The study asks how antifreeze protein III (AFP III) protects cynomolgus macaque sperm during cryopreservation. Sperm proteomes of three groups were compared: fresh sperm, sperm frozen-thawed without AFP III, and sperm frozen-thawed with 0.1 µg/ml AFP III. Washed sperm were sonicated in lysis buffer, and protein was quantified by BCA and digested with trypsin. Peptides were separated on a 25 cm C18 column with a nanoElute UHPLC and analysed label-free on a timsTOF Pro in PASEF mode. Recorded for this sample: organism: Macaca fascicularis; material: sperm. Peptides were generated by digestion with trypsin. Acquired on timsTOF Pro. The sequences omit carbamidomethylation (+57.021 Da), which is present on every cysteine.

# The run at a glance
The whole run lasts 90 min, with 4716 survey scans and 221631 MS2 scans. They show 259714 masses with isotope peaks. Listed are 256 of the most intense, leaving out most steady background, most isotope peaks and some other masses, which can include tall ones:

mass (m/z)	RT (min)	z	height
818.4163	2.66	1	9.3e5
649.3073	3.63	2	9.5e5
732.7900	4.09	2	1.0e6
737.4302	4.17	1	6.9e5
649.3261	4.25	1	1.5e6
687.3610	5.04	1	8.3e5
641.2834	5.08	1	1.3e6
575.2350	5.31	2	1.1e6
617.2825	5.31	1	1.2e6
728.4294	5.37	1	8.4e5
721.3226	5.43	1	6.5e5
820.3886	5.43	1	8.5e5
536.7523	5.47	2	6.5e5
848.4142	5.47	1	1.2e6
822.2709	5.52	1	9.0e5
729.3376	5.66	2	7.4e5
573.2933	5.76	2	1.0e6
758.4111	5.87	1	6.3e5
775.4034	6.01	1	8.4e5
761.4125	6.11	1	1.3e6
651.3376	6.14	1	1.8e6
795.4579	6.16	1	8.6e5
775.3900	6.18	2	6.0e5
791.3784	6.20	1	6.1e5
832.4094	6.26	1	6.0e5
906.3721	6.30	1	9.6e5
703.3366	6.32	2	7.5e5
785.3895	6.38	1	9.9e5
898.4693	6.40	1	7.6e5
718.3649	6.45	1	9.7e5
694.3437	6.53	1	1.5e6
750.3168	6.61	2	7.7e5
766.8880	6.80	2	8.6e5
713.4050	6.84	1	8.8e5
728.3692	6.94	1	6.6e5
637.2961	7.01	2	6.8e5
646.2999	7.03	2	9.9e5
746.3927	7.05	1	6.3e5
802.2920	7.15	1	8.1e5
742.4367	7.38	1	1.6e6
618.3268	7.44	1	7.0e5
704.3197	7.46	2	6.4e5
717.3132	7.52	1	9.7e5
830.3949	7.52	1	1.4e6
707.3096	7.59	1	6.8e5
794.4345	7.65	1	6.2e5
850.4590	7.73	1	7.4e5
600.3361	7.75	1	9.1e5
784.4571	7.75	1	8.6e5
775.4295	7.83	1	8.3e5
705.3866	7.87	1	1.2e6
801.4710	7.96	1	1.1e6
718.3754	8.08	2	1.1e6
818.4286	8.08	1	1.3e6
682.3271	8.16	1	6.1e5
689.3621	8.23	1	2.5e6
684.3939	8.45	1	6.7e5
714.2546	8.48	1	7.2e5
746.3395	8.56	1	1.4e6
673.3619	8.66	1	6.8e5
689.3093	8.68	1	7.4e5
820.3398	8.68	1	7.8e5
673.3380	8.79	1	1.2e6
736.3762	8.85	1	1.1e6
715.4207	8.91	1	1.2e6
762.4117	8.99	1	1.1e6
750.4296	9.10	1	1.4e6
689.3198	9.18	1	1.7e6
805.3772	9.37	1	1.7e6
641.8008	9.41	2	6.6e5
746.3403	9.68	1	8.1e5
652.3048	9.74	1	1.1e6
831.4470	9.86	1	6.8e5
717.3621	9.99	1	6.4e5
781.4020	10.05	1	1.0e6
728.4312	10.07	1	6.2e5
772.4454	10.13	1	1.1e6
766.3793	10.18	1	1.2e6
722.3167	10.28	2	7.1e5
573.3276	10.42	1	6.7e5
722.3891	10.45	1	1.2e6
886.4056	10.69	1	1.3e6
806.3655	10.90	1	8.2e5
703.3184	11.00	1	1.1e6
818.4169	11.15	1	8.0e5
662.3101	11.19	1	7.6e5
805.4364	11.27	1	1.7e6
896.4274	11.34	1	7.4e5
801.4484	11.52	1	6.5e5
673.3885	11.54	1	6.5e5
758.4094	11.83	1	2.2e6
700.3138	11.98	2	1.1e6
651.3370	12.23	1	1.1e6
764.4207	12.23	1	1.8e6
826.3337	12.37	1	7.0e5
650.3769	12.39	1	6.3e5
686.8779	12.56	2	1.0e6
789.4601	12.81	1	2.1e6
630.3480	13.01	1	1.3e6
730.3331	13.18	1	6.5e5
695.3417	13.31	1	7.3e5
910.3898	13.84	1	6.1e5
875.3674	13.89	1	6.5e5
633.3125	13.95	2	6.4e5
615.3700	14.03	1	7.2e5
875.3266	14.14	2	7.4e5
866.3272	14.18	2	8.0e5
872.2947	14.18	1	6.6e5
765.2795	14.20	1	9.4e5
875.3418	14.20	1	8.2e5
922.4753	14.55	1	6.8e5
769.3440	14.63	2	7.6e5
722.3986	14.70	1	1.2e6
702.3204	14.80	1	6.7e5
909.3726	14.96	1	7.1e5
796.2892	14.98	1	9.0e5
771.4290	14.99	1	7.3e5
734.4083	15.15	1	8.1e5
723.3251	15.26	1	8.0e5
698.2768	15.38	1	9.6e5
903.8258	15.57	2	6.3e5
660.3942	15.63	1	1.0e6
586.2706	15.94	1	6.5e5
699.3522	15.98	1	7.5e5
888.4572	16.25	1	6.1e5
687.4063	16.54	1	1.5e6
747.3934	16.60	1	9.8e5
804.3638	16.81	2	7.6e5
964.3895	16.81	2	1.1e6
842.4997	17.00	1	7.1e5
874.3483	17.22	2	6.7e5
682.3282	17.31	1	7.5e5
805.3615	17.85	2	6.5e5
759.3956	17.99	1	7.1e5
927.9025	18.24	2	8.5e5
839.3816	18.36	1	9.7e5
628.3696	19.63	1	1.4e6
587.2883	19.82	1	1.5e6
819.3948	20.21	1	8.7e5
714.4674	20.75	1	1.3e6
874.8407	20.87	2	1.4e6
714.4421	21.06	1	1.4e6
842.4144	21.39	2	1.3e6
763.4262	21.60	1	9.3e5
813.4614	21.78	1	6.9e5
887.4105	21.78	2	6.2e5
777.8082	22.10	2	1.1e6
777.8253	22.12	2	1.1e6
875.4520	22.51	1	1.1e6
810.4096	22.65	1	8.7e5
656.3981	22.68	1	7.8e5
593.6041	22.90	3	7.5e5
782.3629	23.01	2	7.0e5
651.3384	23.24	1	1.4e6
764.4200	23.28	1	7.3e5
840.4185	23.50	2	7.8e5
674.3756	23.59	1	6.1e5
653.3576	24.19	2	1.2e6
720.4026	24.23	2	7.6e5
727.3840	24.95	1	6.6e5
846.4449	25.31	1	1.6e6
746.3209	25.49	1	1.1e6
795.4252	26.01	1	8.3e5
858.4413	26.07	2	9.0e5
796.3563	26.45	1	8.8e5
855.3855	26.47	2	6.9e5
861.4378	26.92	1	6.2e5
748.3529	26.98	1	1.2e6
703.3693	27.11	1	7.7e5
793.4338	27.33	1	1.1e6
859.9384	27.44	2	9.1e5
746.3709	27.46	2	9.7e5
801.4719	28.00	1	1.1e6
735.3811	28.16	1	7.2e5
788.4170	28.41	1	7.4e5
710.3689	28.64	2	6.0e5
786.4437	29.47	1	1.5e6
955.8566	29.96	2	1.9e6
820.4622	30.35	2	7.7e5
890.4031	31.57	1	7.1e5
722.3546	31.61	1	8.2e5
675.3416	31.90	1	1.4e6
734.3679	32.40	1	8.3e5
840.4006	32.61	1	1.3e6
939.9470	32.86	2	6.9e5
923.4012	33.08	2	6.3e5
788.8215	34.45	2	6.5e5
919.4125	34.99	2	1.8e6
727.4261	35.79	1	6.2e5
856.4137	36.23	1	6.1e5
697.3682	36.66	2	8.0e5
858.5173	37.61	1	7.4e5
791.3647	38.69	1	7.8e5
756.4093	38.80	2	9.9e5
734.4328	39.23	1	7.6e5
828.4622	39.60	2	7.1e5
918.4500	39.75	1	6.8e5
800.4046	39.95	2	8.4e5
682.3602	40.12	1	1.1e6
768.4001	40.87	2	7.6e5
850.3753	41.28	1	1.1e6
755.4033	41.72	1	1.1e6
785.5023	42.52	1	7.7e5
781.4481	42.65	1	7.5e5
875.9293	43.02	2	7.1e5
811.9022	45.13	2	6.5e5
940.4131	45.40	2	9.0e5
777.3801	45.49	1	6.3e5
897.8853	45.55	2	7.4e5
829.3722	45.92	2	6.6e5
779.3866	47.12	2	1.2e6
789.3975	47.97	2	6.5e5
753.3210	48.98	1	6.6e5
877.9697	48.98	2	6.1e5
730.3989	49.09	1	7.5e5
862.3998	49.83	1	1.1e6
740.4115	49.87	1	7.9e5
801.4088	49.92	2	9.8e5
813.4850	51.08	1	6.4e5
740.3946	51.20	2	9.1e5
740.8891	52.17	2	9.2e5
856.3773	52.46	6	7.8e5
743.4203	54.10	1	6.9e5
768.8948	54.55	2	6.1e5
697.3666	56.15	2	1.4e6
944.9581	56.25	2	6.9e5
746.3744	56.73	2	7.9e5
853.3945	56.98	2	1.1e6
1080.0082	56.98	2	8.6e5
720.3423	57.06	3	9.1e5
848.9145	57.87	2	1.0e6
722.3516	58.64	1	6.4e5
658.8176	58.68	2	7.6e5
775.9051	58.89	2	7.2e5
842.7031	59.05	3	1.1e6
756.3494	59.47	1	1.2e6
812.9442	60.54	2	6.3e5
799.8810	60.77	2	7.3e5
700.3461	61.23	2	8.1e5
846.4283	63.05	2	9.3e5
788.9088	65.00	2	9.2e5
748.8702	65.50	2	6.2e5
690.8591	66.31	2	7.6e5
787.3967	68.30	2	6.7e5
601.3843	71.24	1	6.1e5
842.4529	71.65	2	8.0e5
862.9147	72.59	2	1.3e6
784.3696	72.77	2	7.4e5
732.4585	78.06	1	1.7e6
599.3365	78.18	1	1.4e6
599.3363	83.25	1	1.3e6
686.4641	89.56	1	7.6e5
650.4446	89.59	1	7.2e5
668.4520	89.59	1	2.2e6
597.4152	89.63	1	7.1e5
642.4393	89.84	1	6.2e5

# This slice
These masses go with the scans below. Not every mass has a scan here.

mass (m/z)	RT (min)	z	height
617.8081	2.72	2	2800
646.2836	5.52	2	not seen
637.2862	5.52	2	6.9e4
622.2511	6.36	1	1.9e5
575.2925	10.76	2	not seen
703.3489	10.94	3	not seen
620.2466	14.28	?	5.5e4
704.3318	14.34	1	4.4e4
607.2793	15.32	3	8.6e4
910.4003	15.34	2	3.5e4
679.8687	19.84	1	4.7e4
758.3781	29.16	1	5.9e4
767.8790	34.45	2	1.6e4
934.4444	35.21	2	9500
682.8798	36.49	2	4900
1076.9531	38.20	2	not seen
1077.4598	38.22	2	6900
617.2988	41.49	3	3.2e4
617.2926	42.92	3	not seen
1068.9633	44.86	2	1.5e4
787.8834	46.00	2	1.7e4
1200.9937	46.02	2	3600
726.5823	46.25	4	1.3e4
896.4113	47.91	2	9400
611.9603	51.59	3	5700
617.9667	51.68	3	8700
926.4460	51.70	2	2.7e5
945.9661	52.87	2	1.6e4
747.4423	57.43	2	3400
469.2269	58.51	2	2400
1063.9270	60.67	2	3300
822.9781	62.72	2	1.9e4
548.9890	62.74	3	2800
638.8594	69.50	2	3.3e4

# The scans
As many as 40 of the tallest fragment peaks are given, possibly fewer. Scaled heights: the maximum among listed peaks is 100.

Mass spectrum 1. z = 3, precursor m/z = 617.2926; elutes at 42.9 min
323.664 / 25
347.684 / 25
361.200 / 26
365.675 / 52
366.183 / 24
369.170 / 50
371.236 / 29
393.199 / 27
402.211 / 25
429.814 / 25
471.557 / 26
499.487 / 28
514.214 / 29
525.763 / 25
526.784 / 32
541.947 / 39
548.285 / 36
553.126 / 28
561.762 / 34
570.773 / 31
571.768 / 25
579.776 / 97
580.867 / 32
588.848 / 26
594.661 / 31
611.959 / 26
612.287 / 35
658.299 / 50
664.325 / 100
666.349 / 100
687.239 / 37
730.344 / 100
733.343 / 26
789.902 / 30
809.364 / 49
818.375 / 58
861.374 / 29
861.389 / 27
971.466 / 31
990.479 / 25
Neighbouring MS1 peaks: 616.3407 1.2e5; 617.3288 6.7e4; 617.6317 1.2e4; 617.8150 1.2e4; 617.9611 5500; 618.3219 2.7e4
Putative peptide: TIRPM[Oxidation]DMET[Dehydrated]IEASVMK
Certainty: doubtful, 25%
Lower-ranked matches: TIRPM[Oxidation]DME[Dehydrated]TIEASVMK, doubtful, 15%; other, tentative, 60%
Localization is not certain.
Assignments, assuming the first: y6 664.325; b6 730.344; b6-64 666.349; y14^2 818.375; b6^2 365.675; b11^2 658.299; y14-18^2 809.364; y9-18 971.466; b3 371.236; b7 861.389; y6-18^2 323.664

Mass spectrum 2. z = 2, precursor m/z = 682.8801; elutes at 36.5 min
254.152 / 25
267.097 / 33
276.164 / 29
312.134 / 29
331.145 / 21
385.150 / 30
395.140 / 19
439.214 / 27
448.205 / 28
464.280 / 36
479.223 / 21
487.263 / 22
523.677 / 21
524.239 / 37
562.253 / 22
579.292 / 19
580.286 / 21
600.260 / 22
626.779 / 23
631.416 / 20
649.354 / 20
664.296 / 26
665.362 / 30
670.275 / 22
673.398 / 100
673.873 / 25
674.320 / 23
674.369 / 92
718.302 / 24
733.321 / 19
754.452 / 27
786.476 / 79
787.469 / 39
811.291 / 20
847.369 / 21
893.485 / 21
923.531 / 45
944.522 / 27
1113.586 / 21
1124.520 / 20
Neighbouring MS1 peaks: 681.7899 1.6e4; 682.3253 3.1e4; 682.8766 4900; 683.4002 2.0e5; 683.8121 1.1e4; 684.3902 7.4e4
Putative peptide: QEALHLGSQLLR
Certainty: leaning, 65%
Lower-ranked matches: other, doubtful, 35%
Assignments: y6 673.398; prec-17^2 674.369; y7 786.476; y8 923.531; prec-18^2 673.873; b5-17 562.253; b5 579.292

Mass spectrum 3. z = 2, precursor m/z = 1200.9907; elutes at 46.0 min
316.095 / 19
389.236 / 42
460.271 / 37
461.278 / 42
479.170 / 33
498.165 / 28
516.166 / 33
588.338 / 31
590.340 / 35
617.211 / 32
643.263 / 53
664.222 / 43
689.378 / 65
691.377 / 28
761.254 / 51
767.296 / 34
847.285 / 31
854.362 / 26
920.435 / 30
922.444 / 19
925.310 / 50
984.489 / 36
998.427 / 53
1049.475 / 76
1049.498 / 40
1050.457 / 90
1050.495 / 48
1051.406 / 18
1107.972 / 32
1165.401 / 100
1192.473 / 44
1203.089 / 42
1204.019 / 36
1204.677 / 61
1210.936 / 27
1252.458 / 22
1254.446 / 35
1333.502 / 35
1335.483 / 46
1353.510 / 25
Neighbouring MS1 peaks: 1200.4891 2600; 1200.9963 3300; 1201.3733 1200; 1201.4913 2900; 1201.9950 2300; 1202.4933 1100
Putative peptide: unknown

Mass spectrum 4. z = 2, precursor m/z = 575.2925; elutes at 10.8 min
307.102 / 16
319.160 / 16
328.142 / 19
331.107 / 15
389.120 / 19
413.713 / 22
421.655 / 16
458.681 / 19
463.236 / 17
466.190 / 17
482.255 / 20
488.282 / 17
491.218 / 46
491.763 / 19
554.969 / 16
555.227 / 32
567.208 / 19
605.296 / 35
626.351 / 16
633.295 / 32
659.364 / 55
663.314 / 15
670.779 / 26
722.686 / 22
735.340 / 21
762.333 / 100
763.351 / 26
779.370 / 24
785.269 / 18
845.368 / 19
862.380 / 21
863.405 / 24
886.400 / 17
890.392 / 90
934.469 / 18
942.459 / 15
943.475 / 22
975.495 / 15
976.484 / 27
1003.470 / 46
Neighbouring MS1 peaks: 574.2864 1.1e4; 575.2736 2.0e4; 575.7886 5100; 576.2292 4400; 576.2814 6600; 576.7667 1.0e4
Putative peptide: not identified

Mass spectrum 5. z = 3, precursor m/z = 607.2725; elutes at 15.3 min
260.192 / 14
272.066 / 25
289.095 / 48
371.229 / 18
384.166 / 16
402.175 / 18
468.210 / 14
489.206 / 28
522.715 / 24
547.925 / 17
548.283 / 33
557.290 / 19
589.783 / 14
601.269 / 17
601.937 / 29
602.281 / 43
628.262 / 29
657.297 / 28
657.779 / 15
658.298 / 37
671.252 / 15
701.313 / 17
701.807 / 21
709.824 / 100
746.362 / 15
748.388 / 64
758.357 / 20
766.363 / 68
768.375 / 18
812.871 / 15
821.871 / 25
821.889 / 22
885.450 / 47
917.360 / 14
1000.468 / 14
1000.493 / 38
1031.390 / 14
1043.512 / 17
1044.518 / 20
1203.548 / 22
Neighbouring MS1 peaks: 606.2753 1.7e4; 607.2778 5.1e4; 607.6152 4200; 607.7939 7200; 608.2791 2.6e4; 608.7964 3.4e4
Putative peptide: CQISQCGTHTVCQLK
Certainty: confident, 99%
Assignments: y12^2 709.824; y13^2 766.363; y6 748.388; b2 289.095; y7 885.450; y10^2 602.281; y4 548.283; b11-17^2 628.262; b4 489.206; y11-18^2 657.297; b2-17 272.066; y10 1203.548; y14-17^2 821.889; y9 M+1 1044.518; b3 402.175; y3-17 371.229; y9 1043.512; prec-18^3 601.269; y12-17^2 701.313; b3-18 384.166; y11-17^2 657.779; y2 260.192; b8-18 917.360

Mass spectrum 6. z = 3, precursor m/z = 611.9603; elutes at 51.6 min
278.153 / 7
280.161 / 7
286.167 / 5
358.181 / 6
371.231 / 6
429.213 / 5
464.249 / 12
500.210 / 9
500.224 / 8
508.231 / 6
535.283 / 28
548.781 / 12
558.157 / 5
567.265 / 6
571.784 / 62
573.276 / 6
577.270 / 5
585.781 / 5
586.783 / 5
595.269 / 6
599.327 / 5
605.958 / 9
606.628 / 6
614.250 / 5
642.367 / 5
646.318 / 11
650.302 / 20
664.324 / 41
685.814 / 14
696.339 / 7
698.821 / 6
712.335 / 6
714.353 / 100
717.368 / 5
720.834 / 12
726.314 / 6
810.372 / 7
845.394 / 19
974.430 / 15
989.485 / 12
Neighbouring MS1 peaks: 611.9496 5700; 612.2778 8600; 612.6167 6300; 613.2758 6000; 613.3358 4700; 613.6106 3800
Putative peptide: TIRPMDMET[Dehydrated]IEASVMK
Certainty: fairly confident, 85%
Lower-ranked matches: other, doubtful, 15%
Assignments: b6 714.353; y6 664.324; y5 535.283; b11^2 650.302; b7 845.394; b8 974.430; b12^2 685.814; b13-17^2 720.834; y9 989.485; y4 464.249; y6-18 646.318; prec-18^3 605.958; int RPMD 500.224; y14^2 810.372; b6-18 696.339; y2 278.153; b3 371.231; b10-17^2 577.270; b5 599.327; b10^2 585.781

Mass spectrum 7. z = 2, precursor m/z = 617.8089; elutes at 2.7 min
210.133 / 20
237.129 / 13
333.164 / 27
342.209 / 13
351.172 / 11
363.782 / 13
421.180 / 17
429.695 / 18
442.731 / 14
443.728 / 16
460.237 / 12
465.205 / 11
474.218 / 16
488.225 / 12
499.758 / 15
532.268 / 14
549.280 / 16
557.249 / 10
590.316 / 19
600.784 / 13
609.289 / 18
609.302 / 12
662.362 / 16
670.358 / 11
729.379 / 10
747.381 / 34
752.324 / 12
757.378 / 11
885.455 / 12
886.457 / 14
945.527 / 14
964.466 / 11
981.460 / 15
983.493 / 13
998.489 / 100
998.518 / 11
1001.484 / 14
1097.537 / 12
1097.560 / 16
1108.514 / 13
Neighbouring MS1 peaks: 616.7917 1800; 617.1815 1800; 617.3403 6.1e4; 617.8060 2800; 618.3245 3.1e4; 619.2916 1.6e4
Putative peptide: HVNHSATEALR
Certainty: fairly confident, 90%
Assignments: y9 998.489; y7 747.381; b3-18 333.164; b8-18^2 429.695; y10^2 549.280; b9^2 474.218; y10 1097.560; y9^2 499.758; y9-17 981.460; y8^2 442.731; b2 237.129; y3-17 342.209; a4 460.237; b4 488.225; prec-17^2 609.302; b9-18^2 465.205; b3 351.172; y7-18 729.379; b5-18 557.249

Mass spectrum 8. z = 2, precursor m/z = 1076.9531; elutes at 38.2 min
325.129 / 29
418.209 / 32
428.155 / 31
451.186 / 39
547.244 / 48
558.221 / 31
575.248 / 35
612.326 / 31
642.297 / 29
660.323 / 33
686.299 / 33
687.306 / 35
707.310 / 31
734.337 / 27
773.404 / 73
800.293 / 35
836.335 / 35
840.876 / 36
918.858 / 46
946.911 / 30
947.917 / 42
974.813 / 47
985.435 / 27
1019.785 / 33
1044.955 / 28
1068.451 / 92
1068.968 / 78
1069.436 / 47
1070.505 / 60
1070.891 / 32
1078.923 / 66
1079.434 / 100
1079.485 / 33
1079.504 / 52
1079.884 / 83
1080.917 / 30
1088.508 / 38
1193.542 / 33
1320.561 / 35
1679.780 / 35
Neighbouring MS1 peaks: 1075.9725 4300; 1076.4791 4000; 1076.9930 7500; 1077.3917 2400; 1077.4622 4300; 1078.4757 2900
Putative peptide: EMGQLQM[Oxidation]EQCELLEDQR
Certainty: fairly confident, 85%
Lower-ranked matches: other, doubtful, 15%
Assignments: prec-17^2 1068.451; y6 773.404; y4 547.244; b6 687.306; y5 660.323; y3 418.209; b4-18 428.155; y15^2 946.911; prec-64^2 1044.955

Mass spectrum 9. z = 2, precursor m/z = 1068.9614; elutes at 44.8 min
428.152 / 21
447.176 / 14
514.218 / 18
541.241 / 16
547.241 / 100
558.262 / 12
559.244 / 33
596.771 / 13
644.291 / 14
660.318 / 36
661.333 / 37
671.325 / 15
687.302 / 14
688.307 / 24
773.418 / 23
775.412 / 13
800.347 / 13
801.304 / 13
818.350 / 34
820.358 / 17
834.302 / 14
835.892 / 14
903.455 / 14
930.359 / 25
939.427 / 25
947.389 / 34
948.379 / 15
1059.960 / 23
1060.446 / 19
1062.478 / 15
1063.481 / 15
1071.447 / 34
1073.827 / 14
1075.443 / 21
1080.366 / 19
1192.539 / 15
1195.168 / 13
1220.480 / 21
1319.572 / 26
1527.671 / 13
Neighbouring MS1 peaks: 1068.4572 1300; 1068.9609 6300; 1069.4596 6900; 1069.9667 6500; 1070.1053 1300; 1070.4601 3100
Compared with scan 8, this peptide measures about 15.98 Da lighter. Shared peaks include that scan's b6, y4, y5 and y6.
Putative peptide: EMGQLQMEQCELLEDQR
Certainty: confident, 99%
Assignments: y4 547.241; y5 660.318; b7 818.350; b8 947.389; b5 559.244; y10 1319.572; b8-17 930.359; y6 773.418; prec-18^2 1059.960; b4-18 428.152; b9 1075.443; prec-17^2 1060.446; b5-18 541.241; y8 M+1 1063.481; y8 1062.478; b6 687.302; b7-18 800.347; b7-17 801.304

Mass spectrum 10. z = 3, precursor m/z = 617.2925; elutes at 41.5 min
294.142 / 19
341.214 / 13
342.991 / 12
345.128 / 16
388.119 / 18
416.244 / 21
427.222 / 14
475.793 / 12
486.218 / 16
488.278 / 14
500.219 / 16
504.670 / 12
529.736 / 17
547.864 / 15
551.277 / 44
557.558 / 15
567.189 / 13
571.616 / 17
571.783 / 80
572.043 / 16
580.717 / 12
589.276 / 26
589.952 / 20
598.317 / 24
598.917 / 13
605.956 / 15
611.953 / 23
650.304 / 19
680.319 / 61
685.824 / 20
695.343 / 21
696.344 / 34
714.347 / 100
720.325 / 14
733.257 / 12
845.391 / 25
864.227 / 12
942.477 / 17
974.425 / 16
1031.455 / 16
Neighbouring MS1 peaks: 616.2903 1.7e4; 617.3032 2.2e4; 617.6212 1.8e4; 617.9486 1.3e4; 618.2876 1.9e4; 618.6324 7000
Putative peptide: TIRPMDMET[Dehydrated]IEASVM[Oxidation]K
Certainty: doubtful, 35%
Lower-ranked matches: other, leaning, 65%
Assignments: b6 714.347; y6 680.319; y5 551.277; b6-18 696.344; b7 845.391; y4-64 416.244; b12^2 685.824; b11^2 650.304; y2 294.142; b8 974.425; int RPMD 500.219; b13-18^2 720.325

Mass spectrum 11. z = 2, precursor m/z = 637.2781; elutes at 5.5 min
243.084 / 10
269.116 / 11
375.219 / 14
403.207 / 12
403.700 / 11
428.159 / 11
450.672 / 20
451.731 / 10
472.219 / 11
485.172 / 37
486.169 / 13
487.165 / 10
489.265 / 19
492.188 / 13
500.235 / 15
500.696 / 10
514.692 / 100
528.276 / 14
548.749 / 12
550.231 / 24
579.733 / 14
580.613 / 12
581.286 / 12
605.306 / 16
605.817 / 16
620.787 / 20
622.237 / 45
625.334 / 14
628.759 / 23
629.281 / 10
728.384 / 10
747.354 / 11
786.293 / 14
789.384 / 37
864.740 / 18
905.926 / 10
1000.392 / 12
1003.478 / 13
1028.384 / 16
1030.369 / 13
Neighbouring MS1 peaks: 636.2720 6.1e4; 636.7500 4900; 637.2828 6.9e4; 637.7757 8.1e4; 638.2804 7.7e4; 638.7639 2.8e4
Putative peptide: QCVD[Dehydrated]HYNEVK
Certainty: tentative, 45%
Lower-ranked matches: other, tentative, 55%
Assignments: b8^2 514.692; b5 622.237; b4 485.172; y6 789.384; prec-17^2 628.759; y4 489.265; b8 1028.384; y3 375.219; a8 1000.392

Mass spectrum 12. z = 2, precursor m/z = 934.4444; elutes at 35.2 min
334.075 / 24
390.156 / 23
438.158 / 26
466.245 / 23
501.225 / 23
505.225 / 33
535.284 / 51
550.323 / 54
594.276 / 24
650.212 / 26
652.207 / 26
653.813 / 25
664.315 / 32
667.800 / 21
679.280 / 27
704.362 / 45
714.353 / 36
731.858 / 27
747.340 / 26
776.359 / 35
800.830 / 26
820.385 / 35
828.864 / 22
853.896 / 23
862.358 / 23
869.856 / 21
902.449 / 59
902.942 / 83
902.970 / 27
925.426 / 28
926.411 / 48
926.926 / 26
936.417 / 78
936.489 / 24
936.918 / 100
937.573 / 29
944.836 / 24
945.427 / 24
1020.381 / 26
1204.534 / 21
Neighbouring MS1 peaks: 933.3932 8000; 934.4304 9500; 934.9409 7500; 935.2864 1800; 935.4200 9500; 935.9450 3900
Putative peptide: TIRPMDM[Oxidation]ETIEASVMK
Certainty: tentative, 55%
Lower-ranked matches: other, tentative, 45%
Assignments: prec-64^2 902.449; y5 535.284; b6 714.353; b10-17^2 594.276

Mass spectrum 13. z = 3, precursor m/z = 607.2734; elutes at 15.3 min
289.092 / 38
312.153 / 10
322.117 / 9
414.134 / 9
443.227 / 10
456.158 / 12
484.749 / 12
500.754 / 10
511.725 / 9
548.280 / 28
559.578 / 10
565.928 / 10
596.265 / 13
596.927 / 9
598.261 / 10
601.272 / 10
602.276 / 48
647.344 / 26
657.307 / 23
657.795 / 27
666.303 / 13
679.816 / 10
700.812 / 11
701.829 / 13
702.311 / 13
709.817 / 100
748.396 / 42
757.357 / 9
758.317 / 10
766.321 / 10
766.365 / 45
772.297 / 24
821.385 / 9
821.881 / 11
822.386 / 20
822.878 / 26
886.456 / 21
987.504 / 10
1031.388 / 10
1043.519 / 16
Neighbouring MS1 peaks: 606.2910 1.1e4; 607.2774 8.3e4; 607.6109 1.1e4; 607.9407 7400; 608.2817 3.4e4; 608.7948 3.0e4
Same precursor as scan 5 and at about the same time. The peaks in common include scan 5's b2, y4, y6, y9, y10^2, y12^2 and y13^2.
Putative peptide: CQISQCGTHTVCQLK
Certainty: confident, 99%
Assignments: y12^2 709.817; y10^2 602.276; y13^2 766.365; y6 748.396; b2 289.092; y4 548.280; y11-17^2 657.795; y5 647.344; b13-17^2 772.297; y11-18^2 657.307; y14-17^2 M+1 822.386; y9 1043.519; y11^2 666.303; y8-18^2 484.749; int CGTH 456.158; y14-17^2 821.881; y12-18^2 700.812; y7^2 443.227; prec-18^3 601.272; y14-18^2 821.385; y13-18^2 757.357

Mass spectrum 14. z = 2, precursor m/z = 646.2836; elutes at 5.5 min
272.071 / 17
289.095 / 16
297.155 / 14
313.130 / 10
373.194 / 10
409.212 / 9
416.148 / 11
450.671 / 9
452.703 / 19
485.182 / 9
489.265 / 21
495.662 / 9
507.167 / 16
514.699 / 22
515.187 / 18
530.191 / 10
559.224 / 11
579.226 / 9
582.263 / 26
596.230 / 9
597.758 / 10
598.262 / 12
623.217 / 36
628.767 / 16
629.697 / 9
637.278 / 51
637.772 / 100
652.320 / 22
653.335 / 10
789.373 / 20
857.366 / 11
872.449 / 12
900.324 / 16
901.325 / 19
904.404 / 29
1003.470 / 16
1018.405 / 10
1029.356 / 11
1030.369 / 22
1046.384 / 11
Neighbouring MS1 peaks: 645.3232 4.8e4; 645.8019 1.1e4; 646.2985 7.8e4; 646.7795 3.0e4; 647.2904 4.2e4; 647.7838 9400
Putative peptide: QCVDHYNEVK
Certainty: confident, 99%
Assignments: prec-17^2 637.772; prec-18^2 637.278; b5-17 623.217; y7 904.404; y9^2 582.263; b8-18^2 514.699; y5 652.320; y4 489.265; y6 789.373; y7^2 452.703; b7-17 M+1 901.325; b8-17^2 515.187; b2-17 272.071; b7-17 900.324; y8 1003.470; b2 289.095; int DHY 416.148; b8-17 1029.356; b8 1046.384; int DHYN 530.191; b7-17^2 450.671; b4-18 485.182

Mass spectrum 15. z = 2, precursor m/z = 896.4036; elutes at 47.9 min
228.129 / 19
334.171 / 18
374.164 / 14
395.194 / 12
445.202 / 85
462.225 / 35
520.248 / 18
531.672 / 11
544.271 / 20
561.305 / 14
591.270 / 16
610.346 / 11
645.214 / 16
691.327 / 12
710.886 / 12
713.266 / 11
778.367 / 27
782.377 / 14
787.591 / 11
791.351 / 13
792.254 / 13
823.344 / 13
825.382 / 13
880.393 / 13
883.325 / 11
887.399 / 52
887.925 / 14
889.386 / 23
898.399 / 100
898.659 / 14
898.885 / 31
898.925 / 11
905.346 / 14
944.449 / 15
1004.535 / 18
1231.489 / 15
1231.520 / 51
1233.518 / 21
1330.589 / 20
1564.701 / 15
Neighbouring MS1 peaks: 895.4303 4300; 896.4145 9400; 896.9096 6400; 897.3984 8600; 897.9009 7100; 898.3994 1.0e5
Putative peptide: no peptide assigned

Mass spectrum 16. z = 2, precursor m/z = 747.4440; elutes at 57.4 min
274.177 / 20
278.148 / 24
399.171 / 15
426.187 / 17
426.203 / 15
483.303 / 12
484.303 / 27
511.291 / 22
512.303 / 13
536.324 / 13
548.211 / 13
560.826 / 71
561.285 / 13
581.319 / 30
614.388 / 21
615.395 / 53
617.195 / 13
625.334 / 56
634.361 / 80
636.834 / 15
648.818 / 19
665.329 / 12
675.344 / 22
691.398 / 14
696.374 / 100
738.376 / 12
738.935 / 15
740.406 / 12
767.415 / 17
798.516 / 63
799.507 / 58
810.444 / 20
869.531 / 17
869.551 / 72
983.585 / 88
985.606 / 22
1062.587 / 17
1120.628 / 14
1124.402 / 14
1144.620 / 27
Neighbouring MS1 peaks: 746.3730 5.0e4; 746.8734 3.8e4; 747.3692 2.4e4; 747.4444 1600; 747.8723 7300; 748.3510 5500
Putative peptide: LLFHNAALLNLVR
Certainty: confident, 99%
Assignments: b6 696.374; y9 983.585; y11^2 634.361; y8 869.551; y10^2 560.826; y7 798.516; b5 625.334; b4 511.291; y5 614.388; b7 767.415; int FHN 399.171; prec-17^2 738.935; y10 1120.628; a4 483.303

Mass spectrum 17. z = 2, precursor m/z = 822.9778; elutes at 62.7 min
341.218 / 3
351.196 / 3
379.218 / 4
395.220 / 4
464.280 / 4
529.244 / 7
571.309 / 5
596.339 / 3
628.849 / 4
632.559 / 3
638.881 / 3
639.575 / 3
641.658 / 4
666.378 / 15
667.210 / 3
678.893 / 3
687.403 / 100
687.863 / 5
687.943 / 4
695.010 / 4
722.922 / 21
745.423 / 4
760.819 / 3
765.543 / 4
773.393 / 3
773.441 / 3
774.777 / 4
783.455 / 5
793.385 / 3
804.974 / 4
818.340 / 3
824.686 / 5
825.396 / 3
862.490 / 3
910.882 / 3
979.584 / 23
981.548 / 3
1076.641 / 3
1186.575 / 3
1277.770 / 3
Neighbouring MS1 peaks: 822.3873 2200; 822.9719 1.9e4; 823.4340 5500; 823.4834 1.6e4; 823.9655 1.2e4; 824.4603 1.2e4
Putative peptide: VTAPPSLPVVIGPLER
Certainty: fairly confident, 90%
Assignments: y13^2 687.403; y9 979.584; y14^2 722.922; b7 666.378; y5 571.309; y7 783.455; b8-18 745.423; y13-17^2 678.893; y15^2 773.441; b9 862.490; y12^2 638.881; b4-18 351.196

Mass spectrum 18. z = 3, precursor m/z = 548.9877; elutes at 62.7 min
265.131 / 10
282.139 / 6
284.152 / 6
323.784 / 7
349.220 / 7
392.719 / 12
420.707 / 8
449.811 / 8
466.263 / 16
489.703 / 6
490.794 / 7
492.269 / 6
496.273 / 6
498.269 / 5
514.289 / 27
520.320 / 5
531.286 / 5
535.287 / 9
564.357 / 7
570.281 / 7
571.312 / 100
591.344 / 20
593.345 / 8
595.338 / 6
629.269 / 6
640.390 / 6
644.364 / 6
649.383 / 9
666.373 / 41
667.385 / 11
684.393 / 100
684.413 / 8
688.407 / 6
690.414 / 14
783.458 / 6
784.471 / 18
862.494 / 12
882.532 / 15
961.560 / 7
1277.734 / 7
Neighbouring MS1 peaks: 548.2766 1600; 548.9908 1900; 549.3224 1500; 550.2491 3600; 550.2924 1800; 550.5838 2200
Same neutral mass as scan 17, in a different charge state and at about the same time. Recurring here: scan 17's b7, b9, y5 and y7.
Putative peptide: VTAPPSLPVVIGPLER
Certainty: fairly confident, 90%
Assignments: y5 571.312; y6 684.393; b7 666.373; y4 514.289; int PPSLPV 591.344; b5 466.263; y8 882.532; b9 862.494; b6-18 535.287; b10 961.560; y7 783.458; int PPS 282.139

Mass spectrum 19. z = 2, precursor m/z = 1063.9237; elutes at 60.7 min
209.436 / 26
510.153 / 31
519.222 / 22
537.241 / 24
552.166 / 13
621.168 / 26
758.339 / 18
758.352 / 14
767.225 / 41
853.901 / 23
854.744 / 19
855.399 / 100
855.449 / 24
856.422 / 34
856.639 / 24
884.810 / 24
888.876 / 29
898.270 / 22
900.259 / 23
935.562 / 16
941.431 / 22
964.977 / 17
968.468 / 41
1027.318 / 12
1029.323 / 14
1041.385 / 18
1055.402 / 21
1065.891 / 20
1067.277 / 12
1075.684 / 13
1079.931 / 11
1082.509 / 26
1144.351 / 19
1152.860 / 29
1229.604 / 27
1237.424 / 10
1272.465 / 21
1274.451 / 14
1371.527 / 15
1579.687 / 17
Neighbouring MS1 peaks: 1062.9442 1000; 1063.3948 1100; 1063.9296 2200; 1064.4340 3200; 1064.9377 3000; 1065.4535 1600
Putative peptide: MCGSDSEMFNIPWDNPAR
Certainty: tentative, 45%
Lower-ranked matches: other, tentative, 55%
Assignments: y7 855.399; b7 767.225; y10 1229.604; b8 898.270; prec-17^2 1055.402; b11 1272.465; y6 758.352; b9-18 1027.318

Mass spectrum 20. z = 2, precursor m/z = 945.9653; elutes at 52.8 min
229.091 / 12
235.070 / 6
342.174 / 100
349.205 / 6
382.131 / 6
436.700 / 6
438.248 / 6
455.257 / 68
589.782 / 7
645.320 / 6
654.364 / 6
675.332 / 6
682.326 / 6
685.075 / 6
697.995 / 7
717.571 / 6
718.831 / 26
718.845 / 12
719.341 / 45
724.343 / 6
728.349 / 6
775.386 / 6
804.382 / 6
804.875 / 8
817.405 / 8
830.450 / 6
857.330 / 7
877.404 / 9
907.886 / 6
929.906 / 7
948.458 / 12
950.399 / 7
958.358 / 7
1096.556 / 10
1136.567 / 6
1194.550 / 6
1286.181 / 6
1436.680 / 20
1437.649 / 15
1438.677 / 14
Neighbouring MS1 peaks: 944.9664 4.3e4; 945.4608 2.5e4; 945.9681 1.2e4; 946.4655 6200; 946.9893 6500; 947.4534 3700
Putative peptide: unidentified

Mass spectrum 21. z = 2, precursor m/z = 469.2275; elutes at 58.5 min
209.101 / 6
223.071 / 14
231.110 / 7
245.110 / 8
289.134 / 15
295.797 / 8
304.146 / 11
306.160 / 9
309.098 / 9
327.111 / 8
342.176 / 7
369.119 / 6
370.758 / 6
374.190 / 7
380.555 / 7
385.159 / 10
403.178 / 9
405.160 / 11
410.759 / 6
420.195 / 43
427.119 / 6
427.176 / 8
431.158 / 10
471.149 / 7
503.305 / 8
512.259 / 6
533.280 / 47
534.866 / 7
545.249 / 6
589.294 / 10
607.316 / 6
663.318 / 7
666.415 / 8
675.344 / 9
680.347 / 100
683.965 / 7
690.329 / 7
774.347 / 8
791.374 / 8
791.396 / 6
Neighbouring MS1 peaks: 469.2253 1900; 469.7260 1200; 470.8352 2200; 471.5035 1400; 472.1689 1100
Putative peptide: EQFLNMR
Certainty: confident, 98%
Assignments: y5 680.347; y4 533.280; y3 420.195; y2-17 289.134; y2 306.160; y3-17 403.178; y5-17 663.318; y6-17 791.396

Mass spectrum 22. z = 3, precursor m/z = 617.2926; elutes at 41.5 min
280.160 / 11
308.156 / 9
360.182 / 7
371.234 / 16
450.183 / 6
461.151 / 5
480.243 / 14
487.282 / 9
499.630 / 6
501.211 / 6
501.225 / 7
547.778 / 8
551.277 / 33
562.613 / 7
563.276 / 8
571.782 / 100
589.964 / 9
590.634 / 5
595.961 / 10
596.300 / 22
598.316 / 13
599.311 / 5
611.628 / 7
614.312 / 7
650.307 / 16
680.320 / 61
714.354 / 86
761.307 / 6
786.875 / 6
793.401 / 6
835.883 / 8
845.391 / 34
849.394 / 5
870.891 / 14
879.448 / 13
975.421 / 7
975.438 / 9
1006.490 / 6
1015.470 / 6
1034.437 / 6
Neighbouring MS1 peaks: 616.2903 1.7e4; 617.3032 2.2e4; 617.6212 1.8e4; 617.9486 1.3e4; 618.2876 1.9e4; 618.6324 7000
Putative peptide: TIRPMDMET[Dehydrated]IEASVM[Oxidation]K
Certainty: doubtful, 25%
Lower-ranked matches: TIRPMDME[Dehydrated]TIEASVM[Oxidation]K, doubtful, 15%; other, tentative, 60%
Localization is not certain.
Assignments, assuming the first: b6 714.354; y6 680.320; b7 845.391; y5 551.277; b3 371.234; b11^2 650.307; y4 480.243; prec-64^3 595.961; y5-64 487.282; y7 793.401

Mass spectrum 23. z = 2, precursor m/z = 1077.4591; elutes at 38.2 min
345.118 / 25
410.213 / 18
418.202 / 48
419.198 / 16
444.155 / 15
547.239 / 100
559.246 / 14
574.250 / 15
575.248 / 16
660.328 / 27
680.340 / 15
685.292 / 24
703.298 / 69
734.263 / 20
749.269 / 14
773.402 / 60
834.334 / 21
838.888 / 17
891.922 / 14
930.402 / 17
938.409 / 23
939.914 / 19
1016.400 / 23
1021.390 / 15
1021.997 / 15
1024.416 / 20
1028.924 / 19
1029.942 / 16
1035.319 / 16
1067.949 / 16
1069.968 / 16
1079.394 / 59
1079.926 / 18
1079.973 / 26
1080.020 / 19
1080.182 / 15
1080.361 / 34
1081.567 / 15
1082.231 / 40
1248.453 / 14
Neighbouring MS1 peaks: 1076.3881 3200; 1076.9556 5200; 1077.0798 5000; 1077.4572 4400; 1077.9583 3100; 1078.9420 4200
Putative peptide: EM[Oxidation]GQLQMEQCELLEDQR with an M+1 precursor
Certainty: leaning, 70%
Lower-ranked matches: EMGQLQM[Oxidation]EQCELLEDQR with an M+1 precursor, doubtful, 10%; other, doubtful, 20%
Localization is not certain.
Assignments, assuming the first: y4 547.239; b6 703.298; y6 773.402; y3 418.202; y5 660.328; b6-18 685.292; b7 834.334; y15-17^2 930.402; prec-18^2 1067.949; b5 575.248; b4-18 444.155

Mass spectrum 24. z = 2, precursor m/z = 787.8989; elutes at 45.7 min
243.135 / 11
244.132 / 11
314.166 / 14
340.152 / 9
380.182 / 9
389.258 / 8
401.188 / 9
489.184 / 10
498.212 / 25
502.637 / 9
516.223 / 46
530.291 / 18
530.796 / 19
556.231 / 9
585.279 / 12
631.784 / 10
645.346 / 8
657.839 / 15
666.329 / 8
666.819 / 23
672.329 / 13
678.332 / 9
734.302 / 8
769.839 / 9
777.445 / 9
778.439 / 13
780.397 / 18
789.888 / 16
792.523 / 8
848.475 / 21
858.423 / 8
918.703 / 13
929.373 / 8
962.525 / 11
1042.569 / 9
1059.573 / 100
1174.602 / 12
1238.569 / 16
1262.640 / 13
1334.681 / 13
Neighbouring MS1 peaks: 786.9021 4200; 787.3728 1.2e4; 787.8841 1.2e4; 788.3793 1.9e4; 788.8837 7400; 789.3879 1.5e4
Putative peptide: LEASDPNAFELIQK
Certainty: confident, 99%
Assignments: y9 1059.573; b5 516.223; b5-18 498.212; y7 848.475; y9^2 M+1 530.796; y9^2 530.291; y12-18^2 657.839; b3 314.166; int PNAFEL 672.329; y10 1174.602; y8 962.525; b2 243.135; y6 777.445

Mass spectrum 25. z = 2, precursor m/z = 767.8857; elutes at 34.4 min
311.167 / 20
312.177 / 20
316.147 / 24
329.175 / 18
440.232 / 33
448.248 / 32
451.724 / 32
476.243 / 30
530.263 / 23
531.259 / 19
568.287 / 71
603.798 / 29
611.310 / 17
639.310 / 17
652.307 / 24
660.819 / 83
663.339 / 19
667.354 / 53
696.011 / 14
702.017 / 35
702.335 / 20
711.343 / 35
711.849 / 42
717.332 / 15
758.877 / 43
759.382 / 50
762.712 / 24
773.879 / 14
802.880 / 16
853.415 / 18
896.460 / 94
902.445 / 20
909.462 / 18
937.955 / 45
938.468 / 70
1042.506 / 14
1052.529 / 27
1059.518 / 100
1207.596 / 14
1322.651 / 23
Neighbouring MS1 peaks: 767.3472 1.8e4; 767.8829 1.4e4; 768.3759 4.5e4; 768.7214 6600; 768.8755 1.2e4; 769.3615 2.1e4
Putative peptide: LTNFYQTVQQHR
Certainty: confident, 99%
Assignments: y8 1059.518; y7 896.460; y10^2 660.819; y4 568.287; y5 667.354; prec-17^2 759.382; prec-18^2 758.877; y11^2 M+1 711.849; y11^2 711.343; y3 440.232; a4 448.248; b4 476.243; y9^2 603.798; y10-17^2 652.307; y8^2 530.263; y11-18^2 702.335; b3-18 311.167; y2 312.177; b3 329.175; a5 611.310; b5 639.310; y8-17 1042.506

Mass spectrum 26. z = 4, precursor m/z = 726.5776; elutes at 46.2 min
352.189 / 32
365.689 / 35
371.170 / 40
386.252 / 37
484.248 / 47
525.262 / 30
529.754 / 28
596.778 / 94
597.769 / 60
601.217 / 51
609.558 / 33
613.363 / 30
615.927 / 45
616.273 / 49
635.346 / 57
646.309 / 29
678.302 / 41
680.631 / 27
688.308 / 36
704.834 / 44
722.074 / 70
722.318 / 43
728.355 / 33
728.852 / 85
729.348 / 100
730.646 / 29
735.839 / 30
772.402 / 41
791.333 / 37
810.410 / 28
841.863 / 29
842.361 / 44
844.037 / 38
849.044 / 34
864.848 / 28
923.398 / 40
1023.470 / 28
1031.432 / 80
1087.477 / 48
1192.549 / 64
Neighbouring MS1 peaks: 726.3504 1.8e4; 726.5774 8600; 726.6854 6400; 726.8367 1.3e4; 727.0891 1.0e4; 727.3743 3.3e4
Putative peptide: TEKPCLLSEYTEN[Ammonia-loss]YPCYHSYLPR
Certainty: leaning, 70%
Lower-ranked matches: other, doubtful, 30%
Assignments: b6 729.348; y9^2 596.778; y16^2 1031.432; prec-18^4 722.074; y9 1192.549; y5 635.346; b5 616.273; y14^3 615.927; y13^2 M+1 842.361; prec-17^4 722.318; y10^2 678.302; y6 772.402; y14^2 923.398; int PCL 371.170; y12^2 791.333; y20^3 849.044; y13^2 841.863; b9^2 529.754

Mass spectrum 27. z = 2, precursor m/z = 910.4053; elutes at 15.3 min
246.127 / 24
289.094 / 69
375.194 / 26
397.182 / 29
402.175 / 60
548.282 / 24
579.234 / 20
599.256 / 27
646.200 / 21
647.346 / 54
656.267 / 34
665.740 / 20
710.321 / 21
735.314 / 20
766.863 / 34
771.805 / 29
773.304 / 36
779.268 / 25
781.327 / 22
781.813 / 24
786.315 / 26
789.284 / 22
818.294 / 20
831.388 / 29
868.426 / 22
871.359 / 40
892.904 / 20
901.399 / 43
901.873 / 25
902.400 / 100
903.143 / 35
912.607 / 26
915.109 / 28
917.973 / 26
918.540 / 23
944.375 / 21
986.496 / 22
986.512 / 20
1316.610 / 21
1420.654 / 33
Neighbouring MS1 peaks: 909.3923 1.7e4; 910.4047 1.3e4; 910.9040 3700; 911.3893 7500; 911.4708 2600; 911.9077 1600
The same neutral mass as scan 5, at another charge and at about the same time. Shared peaks include that scan's b2, b3 and y4.
Putative peptide: CQISQCGTHTVCQLK
Certainty: leaning, 80%
Lower-ranked matches: other, doubtful, 20%
Assignments: b2 289.094; b3 402.175; y5 647.346; prec-18^2 901.399; int GTHT 397.182; b13-18^2 771.805; b5-18 599.256; y4 548.282; y7-17 868.426; y8 986.512

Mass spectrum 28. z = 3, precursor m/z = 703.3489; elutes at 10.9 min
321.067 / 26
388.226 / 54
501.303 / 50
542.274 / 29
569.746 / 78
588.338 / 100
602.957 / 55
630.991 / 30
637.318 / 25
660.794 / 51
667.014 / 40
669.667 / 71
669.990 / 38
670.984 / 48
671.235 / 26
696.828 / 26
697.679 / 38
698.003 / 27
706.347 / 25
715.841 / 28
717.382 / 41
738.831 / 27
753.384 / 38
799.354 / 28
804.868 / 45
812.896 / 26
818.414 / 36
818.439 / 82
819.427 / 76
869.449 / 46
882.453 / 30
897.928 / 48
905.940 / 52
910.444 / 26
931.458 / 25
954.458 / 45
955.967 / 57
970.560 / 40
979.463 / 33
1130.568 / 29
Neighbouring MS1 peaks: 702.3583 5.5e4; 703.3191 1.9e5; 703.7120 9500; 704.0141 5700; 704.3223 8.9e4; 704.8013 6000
Putative peptide: TPVSEKVTKCCTESLVNR
Certainty: fairly confident, 90%
Assignments: y5 588.338; y7 818.439; y9^2 569.746; y17^3 669.667; y3 388.226; y15^2 905.940; y4 501.303; y6 717.382; b9 970.560; prec-17^3 697.679; b10 1130.568; b16^2 910.444; y16^3 637.318

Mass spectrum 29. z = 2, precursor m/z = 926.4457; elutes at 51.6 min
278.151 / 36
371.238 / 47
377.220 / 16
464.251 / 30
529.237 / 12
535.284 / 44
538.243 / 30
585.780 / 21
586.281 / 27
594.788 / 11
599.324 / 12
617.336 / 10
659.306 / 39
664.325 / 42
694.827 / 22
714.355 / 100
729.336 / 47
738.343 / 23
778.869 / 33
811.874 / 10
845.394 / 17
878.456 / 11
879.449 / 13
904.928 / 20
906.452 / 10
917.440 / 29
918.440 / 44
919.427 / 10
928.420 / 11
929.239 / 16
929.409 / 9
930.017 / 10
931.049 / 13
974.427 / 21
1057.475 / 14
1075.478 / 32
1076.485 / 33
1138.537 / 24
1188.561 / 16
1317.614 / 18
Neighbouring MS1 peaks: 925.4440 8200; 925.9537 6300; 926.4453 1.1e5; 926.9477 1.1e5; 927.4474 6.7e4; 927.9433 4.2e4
Relative to scan 6, this peptide measures about 18.02 Da heavier. The peaks in common include that scan's b5, b6, b7, b8, y2, y4, y5 and y6. Shifted by that mass, divided by the ion's charge: that scan's b10^2 to 594.788, b11^2 to 659.306, b12^2 to 694.827.
Putative peptide: TIRPMDMETIEASVMK
Certainty: confident, 99%
Assignments: b6 714.355; b13-18^2 729.336; b3 371.238; y5 535.284; y6 664.325; b11^2 659.306; y2 278.151; b9 M+1 1076.485; b14-18^2 778.869; b9 1075.478; y4 464.251; b9^2 538.243; prec-18^2 917.440; b10-17^2 586.281; y10 1138.537; b13^2 738.343; b12^2 694.827; b8 974.427; b10-18^2 585.780; b11 1317.614; b7 845.394; b10 1188.561; y3 377.220; b9-18 1057.475; b9-18^2 529.237; b5 599.324; b10^2 594.788; y8 878.456

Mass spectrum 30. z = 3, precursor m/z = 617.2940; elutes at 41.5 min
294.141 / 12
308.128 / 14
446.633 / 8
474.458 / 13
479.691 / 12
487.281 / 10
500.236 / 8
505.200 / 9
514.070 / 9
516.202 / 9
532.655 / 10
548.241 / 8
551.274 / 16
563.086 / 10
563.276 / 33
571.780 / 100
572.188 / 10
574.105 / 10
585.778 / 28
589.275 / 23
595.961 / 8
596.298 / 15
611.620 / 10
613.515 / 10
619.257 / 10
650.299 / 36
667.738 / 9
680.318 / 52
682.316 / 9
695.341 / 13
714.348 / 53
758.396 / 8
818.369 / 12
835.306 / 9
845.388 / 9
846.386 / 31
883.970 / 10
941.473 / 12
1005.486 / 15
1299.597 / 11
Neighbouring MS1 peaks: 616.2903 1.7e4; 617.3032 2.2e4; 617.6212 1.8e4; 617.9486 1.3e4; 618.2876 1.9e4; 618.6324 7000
Putative peptide: TIRPMDMET[Dehydrated]IEASVM[Oxidation]K
Certainty: doubtful, 25%
Lower-ranked matches: TIRPMDME[Dehydrated]TIEASVM[Oxidation]K, doubtful, 15%; other, tentative, 60%
Localization is not certain.
Assignments, assuming the first: b6 714.348; y6 680.318; b11^2 650.299; b10^2 585.778; y5 551.274; y9 1005.486; prec-64^3 M+1 596.298; y2 294.141; y14^2 818.369; b11 1299.597; y5-64 487.281; prec-17^3 611.620; b7 845.388; prec-64^3 595.961

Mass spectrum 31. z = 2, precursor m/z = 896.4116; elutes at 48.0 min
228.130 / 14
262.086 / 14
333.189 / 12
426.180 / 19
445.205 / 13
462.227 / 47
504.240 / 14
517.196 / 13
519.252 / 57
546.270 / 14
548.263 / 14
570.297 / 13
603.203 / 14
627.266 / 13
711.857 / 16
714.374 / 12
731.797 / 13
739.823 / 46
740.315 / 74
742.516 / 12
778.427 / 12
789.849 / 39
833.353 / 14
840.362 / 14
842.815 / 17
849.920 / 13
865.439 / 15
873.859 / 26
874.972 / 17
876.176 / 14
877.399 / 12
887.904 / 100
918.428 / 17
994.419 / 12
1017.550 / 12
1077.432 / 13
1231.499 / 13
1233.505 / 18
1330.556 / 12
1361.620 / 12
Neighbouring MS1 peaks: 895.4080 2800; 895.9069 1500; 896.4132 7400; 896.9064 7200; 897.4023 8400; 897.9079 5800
Putative peptide: no peptide assigned

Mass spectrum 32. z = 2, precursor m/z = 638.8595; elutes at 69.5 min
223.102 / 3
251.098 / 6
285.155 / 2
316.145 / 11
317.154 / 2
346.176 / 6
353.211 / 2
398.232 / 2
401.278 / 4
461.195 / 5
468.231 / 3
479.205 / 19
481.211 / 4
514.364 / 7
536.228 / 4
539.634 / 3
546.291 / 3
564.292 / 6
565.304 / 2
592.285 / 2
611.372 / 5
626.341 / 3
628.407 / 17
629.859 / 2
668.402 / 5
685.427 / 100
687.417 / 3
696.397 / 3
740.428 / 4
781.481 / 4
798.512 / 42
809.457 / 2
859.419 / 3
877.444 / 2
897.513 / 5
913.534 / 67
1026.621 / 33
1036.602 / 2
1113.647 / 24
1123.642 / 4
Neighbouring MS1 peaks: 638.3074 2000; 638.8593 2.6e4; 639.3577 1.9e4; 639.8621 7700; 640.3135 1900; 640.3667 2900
Putative peptide: YSLDIGNLLLR
Certainty: confident, 99%
Assignments: y6 685.427; y8 913.534; y7 798.512; y9 1026.621; y10 1113.647; b4 479.205; y5 628.407; int SLD 316.145; y4 514.364; b2 251.098; a5 564.292; b3-18 346.176; y6-17 668.402; b4-18 461.195; y5-17 611.372; y7-17 781.481; y3 401.278; a2 223.102; b8-17 859.419; int IGNL 398.232; prec-18^2 629.859; b5 592.285

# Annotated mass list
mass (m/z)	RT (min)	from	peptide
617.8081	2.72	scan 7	HVNHSATEALR
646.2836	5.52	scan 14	QCVDHYNEVK
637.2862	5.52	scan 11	QCVD[Dehydrated]HYNEVK (only a guess)
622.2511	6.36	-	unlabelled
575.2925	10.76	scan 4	unlabelled
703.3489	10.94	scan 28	TPVSEKVTKCCTESLVNR
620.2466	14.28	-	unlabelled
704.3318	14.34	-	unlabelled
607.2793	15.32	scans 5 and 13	CQISQCGTHTVCQLK
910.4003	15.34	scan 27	CQISQCGTHTVCQLK (uncertain)
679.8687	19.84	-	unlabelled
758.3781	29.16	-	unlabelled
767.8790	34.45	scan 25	LTNFYQTVQQHR
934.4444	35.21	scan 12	TIRPMDM[Oxidation]ETIEASVMK (uncertain)
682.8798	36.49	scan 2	QEALHLGSQLLR (uncertain)
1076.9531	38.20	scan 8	EMGQLQM[Oxidation]EQCELLEDQR
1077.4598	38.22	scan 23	EM[Oxidation]GQLQMEQCELLEDQR with an M+1 precursor (uncertain)
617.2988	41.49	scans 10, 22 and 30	TIRPMDMET[Dehydrated]IEASVM[Oxidation]K (only a guess)
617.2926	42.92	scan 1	TIRPM[Oxidation]DMET[Dehydrated]IEASVMK (only a guess)
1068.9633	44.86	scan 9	EMGQLQMEQCELLEDQR
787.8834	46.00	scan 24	LEASDPNAFELIQK
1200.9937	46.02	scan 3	unlabelled
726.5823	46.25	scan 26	TEKPCLLSEYTEN[Ammonia-loss]YPCYHSYLPR (uncertain)
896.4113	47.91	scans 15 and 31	unlabelled
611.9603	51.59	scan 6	TIRPMDMET[Dehydrated]IEASVMK
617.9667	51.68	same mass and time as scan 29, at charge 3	TIRPMDMETIEASVMK
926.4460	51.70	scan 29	TIRPMDMETIEASVMK
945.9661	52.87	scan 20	unlabelled
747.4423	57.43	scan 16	LLFHNAALLNLVR
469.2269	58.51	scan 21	EQFLNMR
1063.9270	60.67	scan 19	MCGSDSEMFNIPWDNPAR (only a guess)
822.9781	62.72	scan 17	VTAPPSLPVVIGPLER
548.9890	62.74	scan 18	VTAPPSLPVVIGPLER
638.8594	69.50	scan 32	YSLDIGNLLLR